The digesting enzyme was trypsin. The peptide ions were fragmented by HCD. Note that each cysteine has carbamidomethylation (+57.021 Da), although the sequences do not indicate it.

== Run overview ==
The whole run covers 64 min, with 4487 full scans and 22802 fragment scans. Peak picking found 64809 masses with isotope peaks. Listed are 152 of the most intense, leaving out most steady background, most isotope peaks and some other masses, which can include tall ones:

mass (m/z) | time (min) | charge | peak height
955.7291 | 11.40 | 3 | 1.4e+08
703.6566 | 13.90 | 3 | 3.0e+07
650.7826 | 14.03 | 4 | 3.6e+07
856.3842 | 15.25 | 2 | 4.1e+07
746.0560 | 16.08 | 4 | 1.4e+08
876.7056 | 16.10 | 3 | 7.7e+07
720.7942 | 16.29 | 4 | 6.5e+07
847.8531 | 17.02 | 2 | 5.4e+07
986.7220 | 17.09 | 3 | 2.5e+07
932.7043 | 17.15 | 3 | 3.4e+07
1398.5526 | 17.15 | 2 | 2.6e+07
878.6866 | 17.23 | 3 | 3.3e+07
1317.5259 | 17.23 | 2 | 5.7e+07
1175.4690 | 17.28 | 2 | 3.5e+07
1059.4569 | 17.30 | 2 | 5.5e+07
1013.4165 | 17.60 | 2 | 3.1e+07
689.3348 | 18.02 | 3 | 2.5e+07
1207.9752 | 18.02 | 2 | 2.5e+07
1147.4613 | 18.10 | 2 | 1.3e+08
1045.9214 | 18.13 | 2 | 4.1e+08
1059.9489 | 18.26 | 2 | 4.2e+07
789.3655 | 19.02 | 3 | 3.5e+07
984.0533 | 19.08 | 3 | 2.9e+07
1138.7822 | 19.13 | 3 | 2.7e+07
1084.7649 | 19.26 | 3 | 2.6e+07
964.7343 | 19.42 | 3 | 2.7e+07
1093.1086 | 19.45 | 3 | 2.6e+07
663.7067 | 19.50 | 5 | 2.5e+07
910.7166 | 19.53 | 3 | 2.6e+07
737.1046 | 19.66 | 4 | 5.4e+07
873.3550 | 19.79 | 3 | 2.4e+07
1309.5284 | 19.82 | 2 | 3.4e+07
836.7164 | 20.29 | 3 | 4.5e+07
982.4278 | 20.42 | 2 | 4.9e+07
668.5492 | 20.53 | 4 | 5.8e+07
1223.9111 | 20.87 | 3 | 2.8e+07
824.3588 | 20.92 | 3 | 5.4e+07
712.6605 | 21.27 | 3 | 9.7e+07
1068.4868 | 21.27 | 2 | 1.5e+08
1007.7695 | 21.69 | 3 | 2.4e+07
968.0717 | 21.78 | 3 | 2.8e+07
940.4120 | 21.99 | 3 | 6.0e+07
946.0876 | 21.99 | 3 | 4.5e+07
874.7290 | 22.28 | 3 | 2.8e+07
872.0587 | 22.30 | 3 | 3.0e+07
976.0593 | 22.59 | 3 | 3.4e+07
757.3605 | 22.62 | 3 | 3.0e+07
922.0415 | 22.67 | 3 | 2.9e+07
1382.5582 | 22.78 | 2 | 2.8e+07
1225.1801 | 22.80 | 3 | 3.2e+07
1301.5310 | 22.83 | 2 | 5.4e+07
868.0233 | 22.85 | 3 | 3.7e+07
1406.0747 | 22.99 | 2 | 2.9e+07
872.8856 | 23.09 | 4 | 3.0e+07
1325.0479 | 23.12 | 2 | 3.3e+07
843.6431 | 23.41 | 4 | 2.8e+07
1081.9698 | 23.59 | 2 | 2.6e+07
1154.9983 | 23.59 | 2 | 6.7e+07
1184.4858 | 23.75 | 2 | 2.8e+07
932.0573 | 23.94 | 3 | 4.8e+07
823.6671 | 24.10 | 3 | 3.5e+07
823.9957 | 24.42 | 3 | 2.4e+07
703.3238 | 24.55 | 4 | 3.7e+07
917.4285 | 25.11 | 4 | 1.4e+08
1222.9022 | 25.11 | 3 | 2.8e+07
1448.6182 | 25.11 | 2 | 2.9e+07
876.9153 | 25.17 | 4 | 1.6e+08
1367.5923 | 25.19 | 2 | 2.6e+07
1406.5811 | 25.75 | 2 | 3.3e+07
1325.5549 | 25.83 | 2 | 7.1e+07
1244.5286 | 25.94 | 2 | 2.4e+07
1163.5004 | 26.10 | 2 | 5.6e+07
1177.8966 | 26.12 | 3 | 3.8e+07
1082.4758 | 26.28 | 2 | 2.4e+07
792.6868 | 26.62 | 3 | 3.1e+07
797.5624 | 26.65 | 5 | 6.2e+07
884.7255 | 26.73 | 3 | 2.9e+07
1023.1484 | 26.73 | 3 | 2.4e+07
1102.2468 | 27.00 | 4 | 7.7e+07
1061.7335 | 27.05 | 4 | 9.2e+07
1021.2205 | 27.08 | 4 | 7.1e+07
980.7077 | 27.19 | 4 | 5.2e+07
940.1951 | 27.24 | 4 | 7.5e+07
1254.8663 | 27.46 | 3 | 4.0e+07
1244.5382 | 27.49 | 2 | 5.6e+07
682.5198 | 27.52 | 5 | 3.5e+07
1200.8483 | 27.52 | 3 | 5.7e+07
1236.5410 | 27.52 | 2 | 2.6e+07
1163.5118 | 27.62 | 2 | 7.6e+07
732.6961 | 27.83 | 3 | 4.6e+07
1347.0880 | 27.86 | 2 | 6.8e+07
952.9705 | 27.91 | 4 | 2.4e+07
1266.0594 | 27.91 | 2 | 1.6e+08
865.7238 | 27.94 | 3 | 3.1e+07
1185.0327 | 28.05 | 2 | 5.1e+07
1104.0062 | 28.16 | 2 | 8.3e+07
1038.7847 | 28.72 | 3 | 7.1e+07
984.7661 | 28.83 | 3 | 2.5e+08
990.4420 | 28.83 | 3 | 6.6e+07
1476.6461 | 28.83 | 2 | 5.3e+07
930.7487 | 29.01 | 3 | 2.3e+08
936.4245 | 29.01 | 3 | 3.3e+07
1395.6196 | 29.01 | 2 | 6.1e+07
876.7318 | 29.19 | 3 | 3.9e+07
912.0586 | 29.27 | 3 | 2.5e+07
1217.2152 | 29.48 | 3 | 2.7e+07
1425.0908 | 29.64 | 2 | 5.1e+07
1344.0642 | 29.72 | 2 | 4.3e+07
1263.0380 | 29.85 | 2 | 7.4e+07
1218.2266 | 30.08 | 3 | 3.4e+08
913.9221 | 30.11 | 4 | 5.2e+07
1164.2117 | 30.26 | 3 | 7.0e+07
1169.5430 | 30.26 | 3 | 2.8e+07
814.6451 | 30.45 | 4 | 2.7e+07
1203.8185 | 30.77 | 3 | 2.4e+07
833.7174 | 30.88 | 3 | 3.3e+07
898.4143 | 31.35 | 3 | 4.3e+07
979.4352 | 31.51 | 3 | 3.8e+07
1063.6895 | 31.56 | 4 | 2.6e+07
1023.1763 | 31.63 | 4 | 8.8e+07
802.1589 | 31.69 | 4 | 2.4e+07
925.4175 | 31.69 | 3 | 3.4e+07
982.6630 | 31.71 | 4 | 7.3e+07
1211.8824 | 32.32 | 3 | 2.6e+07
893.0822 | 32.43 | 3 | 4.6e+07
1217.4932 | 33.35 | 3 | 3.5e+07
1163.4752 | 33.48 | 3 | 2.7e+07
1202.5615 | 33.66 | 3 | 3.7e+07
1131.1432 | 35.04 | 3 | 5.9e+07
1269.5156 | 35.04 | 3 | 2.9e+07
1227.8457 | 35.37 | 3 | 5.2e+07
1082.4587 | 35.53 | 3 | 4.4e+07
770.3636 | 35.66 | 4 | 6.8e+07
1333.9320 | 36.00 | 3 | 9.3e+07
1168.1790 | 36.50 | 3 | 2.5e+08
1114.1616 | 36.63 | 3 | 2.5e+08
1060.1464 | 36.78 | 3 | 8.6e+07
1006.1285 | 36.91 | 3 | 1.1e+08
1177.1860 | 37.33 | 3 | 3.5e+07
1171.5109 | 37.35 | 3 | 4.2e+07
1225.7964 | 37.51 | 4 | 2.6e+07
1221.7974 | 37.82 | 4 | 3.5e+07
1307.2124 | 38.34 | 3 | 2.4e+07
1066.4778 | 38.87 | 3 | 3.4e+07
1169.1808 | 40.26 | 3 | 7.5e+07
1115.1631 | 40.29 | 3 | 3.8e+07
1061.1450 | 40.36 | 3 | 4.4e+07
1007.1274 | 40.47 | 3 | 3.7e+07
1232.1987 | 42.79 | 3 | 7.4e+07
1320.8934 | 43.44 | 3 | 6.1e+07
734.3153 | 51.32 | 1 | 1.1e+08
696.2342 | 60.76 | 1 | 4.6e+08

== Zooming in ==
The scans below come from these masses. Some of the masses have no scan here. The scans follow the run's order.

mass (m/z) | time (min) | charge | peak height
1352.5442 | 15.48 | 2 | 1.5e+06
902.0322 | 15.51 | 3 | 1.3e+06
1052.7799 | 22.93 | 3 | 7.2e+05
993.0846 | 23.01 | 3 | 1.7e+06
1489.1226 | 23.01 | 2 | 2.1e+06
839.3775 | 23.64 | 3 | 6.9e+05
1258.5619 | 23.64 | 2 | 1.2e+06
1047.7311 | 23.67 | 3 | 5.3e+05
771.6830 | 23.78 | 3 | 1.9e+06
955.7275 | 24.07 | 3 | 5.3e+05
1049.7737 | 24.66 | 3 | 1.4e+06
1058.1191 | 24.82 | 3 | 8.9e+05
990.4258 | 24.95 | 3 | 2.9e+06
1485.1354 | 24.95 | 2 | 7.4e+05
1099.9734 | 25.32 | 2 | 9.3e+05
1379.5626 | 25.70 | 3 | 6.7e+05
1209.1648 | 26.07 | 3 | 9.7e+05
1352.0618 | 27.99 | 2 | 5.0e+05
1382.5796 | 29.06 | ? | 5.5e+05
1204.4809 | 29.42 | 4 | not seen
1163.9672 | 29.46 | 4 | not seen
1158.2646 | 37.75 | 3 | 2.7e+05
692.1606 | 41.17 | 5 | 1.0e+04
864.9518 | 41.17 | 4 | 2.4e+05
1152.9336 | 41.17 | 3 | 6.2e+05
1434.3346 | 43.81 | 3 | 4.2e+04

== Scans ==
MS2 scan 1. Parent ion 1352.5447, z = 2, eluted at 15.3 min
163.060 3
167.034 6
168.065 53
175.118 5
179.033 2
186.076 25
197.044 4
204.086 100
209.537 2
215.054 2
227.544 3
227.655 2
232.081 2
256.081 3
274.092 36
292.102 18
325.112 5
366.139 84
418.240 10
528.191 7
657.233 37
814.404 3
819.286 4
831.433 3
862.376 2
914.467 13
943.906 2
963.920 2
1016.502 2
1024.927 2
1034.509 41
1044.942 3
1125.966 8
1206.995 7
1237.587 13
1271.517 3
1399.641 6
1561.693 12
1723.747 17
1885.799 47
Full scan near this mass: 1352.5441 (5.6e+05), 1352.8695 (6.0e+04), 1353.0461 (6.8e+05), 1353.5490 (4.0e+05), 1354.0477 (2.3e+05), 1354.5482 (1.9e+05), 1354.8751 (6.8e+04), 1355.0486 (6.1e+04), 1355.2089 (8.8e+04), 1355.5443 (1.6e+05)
Ion assignments:
ion	m/z
oxonium HexNAc-2H2O	168.065
y1	175.118
oxonium HexNAc-H2O	186.076
oxonium HexNAc	204.086
oxonium NeuAc-H2O	274.092
oxonium NeuAc	292.102
oxonium HexHexNAc	366.139
y4	418.240
oxonium Hex2HexNAc	528.191
oxonium HexHexNAcNeuAc	657.233
Y0	831.433
Y5++	862.376
Y1	1034.509
Y2	1237.587
Y3	1399.641
Y4	1561.693
Y5	1723.747
Plausible peptides: {"AIN[+1872.6505]DTAAR": 0.90}

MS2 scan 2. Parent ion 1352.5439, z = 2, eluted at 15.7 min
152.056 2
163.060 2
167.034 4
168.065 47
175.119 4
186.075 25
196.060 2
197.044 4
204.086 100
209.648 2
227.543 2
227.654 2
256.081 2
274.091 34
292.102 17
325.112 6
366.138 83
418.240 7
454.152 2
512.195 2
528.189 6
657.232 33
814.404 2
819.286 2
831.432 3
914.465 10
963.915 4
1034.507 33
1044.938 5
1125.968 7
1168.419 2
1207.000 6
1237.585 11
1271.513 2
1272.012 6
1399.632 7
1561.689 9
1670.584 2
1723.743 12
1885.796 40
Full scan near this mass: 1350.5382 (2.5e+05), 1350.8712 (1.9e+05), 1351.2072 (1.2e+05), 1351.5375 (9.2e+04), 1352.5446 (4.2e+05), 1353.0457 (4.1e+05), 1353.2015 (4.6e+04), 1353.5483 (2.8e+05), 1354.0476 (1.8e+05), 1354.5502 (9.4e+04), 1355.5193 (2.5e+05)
Ion assignments:
ion	m/z
oxonium HexNAc-2H2O	168.065
y1	175.119
oxonium HexNAc-H2O	186.075
oxonium HexNAc	204.086
oxonium NeuAc-H2O	274.091
oxonium NeuAc	292.102
oxonium HexHexNAc	366.138
y4	418.240
oxonium Hex2HexNAc	528.189
oxonium HexHexNAcNeuAc	657.232
Y0	831.432
Y1	1034.507
Y2	1237.585
Y3	1399.632
Y4	1561.689
Y5	1723.743
Plausible peptides: {"AINDTAAR carrying about 1873 Da of N-glycan of unsettled composition": 0.90}

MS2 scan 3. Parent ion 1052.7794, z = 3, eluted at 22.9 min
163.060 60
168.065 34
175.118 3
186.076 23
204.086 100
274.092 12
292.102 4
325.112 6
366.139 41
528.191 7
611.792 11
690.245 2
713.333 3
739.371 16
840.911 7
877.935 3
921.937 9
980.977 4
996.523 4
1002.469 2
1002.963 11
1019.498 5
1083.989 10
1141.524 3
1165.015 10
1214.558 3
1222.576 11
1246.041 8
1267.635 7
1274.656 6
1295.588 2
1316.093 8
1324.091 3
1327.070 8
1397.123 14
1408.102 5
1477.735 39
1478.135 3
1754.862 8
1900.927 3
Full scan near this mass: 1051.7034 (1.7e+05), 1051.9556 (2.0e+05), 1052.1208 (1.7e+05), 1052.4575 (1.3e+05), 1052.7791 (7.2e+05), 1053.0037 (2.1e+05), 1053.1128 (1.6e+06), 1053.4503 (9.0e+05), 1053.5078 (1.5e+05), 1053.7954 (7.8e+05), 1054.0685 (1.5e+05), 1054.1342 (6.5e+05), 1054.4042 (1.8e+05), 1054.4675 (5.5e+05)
Ion assignments: none made
Plausible peptides: no reliable match

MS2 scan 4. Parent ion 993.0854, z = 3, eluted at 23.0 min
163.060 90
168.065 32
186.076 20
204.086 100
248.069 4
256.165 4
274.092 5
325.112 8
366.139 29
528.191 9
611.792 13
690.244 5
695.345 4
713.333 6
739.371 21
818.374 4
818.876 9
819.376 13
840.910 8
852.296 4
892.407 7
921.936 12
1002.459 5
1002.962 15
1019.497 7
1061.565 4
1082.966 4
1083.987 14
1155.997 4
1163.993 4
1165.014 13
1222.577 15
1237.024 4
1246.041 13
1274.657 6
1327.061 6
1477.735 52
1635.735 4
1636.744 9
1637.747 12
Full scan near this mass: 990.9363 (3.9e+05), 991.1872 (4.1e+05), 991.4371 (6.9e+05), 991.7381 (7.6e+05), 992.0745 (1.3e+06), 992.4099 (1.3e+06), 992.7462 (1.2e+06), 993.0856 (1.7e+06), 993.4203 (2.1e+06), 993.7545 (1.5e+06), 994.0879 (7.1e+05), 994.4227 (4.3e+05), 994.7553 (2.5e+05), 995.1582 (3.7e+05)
Ion assignments: none made
Plausible peptides: unknown

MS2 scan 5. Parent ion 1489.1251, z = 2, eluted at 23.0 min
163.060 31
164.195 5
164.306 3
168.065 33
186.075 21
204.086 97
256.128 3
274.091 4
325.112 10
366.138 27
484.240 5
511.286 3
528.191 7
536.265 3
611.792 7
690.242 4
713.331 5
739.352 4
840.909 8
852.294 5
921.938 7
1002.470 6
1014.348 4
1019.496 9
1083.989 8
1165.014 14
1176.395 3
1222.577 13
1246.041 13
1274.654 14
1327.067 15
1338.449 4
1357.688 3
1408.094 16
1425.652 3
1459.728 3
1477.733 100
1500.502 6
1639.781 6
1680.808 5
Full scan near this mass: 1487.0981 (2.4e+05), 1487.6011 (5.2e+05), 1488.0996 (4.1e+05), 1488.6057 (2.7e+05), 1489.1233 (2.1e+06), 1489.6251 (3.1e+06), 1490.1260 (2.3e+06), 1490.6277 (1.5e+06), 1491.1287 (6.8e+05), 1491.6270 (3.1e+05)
Ion assignments:
ion	m/z
oxonium HexNAc-2H2O	168.065
oxonium HexNAc-H2O	186.075
oxonium HexNAc	204.086
internal-PSA	256.128
oxonium HexHexNAc	366.138
internal-PSALD	484.240
b6	511.286
oxonium Hex2HexNAc	528.191
y5	536.265
Y2++	840.909
Y3++	921.938
y10-NH3	1002.470
y10	1019.496
Y5++	1083.989
Y0	1274.654
Y1	1477.733
Y2	1680.808
Plausible peptides: {"AAIPSALDTNSSK with an N-glycan of about 1703 Da, composition not settled": 0.90}

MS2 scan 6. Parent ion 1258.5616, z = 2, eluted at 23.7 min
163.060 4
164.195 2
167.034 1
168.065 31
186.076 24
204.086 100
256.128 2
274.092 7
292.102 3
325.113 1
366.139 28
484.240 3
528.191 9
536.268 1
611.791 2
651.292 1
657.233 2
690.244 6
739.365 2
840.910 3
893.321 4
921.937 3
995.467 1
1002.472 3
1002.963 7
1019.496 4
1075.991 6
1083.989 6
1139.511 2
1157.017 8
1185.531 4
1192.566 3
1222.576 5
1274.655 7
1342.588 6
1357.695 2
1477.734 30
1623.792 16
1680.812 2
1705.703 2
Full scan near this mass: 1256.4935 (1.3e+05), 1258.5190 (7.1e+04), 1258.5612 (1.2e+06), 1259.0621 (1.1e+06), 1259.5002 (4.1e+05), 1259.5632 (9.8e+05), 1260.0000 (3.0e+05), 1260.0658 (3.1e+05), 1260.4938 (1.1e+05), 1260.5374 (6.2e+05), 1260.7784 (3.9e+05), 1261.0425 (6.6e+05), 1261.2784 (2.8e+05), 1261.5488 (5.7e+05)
Ion assignments:
ion	m/z
oxonium HexNAc-2H2O	168.065
oxonium HexNAc-H2O	186.076
oxonium HexNAc	204.086
internal-PSA	256.128
oxonium HexHexNAc	366.139
internal-PSALD	484.240
oxonium Hex2HexNAc	528.191
y5	536.268
y6	651.292
Y1++	739.365
Y2++	840.910
Y3++	921.937
y10-NH3	1002.472
Y4++	1002.963
y10	1019.496
Y5++	1083.989
Y0	1274.655
Y1	1477.734
Y1+Fuc	1623.792
Y2	1680.812
Plausible peptides: {"AAIPSALDTNSSK carrying about 1241 Da of N-glycan of unsettled composition": 0.90}

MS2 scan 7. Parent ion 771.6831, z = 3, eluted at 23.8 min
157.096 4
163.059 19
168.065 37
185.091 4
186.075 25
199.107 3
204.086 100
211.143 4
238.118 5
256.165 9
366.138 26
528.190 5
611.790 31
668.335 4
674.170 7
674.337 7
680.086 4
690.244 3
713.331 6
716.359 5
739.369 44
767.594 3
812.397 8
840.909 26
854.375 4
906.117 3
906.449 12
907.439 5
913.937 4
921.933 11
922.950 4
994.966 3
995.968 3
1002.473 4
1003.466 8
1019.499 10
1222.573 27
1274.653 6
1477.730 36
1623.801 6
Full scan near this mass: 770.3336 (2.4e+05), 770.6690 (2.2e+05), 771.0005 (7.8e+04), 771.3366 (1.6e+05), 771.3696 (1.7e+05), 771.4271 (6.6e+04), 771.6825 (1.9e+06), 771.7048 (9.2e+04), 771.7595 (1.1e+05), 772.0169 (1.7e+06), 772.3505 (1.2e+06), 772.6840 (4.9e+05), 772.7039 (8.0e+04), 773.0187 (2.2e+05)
Ion assignments: none made
Plausible peptides: no reliable match

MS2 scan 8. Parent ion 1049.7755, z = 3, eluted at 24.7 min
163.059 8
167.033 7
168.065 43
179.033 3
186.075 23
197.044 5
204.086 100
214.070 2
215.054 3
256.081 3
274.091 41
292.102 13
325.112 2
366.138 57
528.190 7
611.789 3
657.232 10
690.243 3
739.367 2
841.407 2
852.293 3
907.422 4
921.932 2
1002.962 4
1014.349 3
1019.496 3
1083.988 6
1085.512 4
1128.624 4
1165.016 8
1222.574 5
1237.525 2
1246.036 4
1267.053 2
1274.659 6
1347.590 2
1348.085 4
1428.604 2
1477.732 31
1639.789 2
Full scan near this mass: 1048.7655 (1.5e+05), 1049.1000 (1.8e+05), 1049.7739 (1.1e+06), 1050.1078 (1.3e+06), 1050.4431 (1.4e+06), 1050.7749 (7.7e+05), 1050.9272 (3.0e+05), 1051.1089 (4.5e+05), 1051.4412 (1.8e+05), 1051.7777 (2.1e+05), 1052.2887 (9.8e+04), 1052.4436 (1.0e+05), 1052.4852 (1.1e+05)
Ion assignments: none made
Plausible peptides: not identified

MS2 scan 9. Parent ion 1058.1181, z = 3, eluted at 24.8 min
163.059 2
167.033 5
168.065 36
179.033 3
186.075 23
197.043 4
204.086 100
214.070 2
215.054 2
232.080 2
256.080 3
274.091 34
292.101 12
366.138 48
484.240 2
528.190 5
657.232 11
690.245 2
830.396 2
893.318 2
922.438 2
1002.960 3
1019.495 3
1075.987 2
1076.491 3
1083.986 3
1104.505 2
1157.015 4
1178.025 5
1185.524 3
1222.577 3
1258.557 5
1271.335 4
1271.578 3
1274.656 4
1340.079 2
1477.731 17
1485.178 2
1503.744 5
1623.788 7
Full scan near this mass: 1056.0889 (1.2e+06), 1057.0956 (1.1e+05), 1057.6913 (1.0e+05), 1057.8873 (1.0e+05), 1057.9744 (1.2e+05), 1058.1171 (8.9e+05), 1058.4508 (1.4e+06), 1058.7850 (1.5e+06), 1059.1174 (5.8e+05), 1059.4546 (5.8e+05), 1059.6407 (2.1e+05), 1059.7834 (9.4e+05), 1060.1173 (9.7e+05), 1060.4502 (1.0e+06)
Ion assignments: none made
Plausible peptides: no peptide assigned

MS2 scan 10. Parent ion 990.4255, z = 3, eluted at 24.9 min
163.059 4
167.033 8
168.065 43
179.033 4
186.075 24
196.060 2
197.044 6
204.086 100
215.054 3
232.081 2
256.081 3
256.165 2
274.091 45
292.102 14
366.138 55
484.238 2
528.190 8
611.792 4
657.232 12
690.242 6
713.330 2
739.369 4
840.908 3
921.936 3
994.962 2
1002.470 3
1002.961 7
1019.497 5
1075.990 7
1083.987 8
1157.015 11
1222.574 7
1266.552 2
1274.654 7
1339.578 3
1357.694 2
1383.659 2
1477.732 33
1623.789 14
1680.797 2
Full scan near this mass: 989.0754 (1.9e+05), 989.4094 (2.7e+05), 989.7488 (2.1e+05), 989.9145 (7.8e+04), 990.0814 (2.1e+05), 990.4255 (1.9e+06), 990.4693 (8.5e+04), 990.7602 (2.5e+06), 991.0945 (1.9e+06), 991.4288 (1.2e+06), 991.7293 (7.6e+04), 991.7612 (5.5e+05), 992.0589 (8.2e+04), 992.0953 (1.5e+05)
Ion assignments: none made
Plausible peptides: not identified

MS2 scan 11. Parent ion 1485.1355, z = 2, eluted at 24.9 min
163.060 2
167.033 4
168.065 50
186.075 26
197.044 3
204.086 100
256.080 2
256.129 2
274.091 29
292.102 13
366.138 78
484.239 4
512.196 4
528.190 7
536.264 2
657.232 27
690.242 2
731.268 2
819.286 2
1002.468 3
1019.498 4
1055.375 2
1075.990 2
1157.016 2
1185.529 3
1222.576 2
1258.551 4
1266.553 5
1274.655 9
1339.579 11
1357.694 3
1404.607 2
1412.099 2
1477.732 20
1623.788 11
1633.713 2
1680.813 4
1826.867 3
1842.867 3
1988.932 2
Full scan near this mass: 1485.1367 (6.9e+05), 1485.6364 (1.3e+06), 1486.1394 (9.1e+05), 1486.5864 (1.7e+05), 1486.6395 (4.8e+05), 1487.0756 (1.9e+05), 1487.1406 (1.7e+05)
Ion assignments: none made
Plausible peptides: unassigned

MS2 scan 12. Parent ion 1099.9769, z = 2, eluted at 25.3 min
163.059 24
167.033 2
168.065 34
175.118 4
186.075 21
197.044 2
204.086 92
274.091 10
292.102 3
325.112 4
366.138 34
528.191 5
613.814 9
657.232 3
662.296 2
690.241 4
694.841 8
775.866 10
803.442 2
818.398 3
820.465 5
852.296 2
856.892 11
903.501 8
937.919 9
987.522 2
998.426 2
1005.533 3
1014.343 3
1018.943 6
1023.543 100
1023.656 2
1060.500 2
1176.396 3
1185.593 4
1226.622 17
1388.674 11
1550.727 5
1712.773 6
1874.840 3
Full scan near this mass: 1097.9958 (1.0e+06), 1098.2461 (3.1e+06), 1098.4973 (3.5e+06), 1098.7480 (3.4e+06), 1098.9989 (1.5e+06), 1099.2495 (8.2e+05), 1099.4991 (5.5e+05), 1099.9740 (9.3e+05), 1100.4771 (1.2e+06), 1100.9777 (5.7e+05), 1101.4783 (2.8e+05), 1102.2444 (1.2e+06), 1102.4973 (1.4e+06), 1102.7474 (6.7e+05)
Ion assignments: none made
Plausible peptides: unknown

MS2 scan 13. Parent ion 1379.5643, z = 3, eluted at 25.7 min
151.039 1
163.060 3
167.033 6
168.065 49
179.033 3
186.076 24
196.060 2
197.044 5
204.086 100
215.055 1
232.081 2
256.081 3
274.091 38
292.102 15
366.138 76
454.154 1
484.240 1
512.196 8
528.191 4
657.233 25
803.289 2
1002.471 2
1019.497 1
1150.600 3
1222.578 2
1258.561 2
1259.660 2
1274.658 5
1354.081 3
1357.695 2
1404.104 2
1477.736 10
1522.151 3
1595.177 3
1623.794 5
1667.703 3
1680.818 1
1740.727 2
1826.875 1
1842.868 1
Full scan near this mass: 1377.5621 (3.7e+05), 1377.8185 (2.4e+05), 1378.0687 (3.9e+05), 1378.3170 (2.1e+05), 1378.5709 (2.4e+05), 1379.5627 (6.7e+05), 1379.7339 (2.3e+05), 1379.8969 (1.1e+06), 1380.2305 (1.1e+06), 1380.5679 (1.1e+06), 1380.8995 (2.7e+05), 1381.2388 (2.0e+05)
Ion assignments: none made
Plausible peptides: unassigned

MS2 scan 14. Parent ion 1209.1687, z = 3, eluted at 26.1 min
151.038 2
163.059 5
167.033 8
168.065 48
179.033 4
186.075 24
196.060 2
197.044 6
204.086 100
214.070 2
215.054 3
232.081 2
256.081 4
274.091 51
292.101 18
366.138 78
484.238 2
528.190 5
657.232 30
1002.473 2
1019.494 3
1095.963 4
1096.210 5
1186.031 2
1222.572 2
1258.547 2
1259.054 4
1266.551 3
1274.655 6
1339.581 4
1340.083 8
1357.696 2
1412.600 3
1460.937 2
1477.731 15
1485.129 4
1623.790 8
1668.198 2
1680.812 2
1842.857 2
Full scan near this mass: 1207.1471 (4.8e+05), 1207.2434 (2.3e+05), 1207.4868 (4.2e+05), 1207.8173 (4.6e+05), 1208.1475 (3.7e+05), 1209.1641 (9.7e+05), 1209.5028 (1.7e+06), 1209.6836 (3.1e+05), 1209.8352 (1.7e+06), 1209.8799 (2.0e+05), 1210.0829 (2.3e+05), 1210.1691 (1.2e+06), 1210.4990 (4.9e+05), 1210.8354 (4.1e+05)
Ion assignments: none made
Plausible peptides: unidentified

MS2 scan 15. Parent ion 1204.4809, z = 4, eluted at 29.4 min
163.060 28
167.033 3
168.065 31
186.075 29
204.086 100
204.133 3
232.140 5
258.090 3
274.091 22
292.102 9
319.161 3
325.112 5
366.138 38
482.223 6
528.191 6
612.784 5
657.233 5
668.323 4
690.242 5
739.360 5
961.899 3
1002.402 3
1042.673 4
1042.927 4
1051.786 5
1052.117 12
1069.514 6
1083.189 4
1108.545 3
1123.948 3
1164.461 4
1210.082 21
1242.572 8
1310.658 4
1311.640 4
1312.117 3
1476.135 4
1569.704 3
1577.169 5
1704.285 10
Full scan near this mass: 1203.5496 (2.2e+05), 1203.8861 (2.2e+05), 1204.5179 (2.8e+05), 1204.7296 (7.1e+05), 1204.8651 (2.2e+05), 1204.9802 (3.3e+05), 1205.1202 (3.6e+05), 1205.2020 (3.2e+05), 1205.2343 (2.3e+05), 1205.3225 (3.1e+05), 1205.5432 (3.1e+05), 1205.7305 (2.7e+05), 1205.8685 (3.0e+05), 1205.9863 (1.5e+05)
Ion assignments: none made
Plausible peptides: no peptide assigned

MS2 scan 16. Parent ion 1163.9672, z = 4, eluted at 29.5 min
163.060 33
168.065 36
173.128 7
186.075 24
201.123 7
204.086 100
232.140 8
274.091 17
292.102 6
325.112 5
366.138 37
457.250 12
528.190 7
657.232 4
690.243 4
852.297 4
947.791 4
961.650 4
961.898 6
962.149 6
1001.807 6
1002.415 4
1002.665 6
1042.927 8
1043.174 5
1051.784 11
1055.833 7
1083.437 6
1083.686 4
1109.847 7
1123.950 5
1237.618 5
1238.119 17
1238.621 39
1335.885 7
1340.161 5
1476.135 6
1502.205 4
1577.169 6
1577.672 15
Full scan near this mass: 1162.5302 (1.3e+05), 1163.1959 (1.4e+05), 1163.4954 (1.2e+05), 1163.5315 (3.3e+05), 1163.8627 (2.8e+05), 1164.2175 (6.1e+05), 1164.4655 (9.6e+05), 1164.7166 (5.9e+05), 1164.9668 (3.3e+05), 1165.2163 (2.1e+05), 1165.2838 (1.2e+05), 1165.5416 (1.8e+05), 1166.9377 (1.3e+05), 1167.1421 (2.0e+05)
Ion assignments: none made
Plausible peptides: unassigned

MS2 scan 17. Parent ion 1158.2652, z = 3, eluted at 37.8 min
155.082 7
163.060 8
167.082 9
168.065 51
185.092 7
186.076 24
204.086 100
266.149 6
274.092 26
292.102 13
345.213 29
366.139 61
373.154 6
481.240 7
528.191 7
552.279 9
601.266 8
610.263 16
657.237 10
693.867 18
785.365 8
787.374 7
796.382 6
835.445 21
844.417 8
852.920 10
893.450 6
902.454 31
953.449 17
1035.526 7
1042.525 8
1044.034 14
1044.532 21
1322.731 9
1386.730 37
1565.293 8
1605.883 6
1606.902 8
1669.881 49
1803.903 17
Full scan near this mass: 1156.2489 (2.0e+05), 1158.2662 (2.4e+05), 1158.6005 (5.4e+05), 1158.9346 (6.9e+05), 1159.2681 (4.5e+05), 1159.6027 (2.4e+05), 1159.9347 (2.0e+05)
Ion assignments:
ion	m/z
internal-PG	155.082
internal-PS-H2O	167.082
internal-PS	185.092
internal-PAP	266.149
y3	345.213
internal-PGM[+15.9949]A	373.154
internal-PGPTGA	481.240
internal-PGM[+15.9949]ALD	601.266
internal-PPSCPA	610.263
y13++	693.867
b8	785.365
b18-H2O++	787.374
b18++	796.382
y16++	835.445
b19++	852.920
b20-H2O++	893.450
b20++	902.454
b10	953.449
b23-NH3++	1035.526
b23++	1044.034
b23++ iso1	1044.532
y13-CH4SO	1322.731
y13	1386.730
y32++	1565.293
y16-CH4SO	1605.883
y16	1669.881
b20	1803.903
Plausible peptides: {"AGSKPPSCPAPGPTGAASIVPSVPGM[+15.9949]ALDLSQIPTK": 0.60}

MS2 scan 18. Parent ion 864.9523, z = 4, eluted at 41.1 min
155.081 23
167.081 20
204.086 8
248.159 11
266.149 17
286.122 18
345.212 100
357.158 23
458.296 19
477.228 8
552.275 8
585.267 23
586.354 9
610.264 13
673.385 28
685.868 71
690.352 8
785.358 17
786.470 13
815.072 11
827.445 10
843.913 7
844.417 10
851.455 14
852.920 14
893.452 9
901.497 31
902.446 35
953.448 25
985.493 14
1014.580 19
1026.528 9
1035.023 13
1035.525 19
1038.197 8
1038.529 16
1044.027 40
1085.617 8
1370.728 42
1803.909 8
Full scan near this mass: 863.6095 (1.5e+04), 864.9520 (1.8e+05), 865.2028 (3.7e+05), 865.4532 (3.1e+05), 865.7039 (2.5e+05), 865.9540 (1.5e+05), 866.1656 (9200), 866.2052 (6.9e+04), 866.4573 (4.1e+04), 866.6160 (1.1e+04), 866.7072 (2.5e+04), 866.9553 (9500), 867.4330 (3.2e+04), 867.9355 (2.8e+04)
Ion assignments:
ion	m/z
internal-PG	155.081
y2	248.159
internal-PAP	266.149
internal-PGM	286.122
y3	345.212
internal-PGMA	357.158
y4	458.296
b10++	477.228
internal-PGMALD	585.267
y5	586.354
internal-PPSCPA	610.264
y6	673.385
y13++	685.868
b8	785.358
y7	786.470
y16++	827.445
b19-H2O++	843.913
b19-H2O++ iso1	844.417
b19++	852.920
b20-H2O++	893.452
y8	901.497
b20++	902.446
b10	953.448
b22-H2O++	985.493
y9	1014.580
b23-H2O++	1035.023
b23-NH3++	1035.525
b23++	1044.027
y10	1085.617
y13	1370.728
b20	1803.909
Plausible peptides: {"AGSKPPSCPAPGPTGAASIVPSVPGMALDLSQIPTK": 0.90}

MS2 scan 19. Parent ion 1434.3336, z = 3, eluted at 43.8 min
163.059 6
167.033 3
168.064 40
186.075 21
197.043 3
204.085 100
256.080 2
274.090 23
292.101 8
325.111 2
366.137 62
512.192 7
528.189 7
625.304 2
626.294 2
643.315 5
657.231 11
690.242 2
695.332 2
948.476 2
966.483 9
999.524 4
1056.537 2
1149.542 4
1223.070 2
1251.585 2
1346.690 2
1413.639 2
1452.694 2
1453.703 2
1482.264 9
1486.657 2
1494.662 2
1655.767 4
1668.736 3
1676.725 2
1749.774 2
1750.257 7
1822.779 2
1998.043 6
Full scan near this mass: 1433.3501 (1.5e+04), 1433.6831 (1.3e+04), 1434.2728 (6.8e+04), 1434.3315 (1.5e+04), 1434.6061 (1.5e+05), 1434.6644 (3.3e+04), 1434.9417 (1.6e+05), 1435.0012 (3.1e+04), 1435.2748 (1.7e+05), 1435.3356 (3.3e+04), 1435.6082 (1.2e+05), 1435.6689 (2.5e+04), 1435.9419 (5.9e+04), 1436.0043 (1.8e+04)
Ion assignments: none made
Plausible peptides: not identified

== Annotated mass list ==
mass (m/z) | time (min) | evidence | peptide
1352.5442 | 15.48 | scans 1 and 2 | AIN[+1872.6505]DTAAR
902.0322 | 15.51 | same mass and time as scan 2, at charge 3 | AINDTAAR, glycosylated (about 1873 Da of glycan, composition uncertain)
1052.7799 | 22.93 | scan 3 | unassigned
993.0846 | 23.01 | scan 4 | unassigned
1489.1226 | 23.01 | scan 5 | AAIPSALDTNSSK with an N-glycan of about 1703 Da, composition not settled
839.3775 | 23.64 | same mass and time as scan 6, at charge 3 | AAIPSALDTNSSK with an N-glycan of about 1241 Da, composition not settled
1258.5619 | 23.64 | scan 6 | AAIPSALDTNSSK plus an N-glycan near 1241 Da; its composition is open
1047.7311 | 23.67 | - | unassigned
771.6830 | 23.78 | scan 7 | unassigned
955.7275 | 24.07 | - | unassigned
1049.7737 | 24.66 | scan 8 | unassigned
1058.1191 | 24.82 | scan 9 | unassigned
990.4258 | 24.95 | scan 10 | unassigned
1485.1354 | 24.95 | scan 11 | unassigned
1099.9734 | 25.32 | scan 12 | unassigned
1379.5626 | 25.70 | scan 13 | unassigned
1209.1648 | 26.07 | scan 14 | unassigned
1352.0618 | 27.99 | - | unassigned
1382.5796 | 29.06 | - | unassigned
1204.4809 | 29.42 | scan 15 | unassigned
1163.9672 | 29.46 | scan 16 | unassigned
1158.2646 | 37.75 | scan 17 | AGSKPPSCPAPGPTGAASIVPSVPGM[+15.9949]ALDLSQIPTK (uncertain)
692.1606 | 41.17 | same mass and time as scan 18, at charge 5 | AGSKPPSCPAPGPTGAASIVPSVPGMALDLSQIPTK
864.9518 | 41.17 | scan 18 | AGSKPPSCPAPGPTGAASIVPSVPGMALDLSQIPTK
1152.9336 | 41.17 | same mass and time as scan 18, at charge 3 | AGSKPPSCPAPGPTGAASIVPSVPGMALDLSQIPTK
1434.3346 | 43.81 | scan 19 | unassigned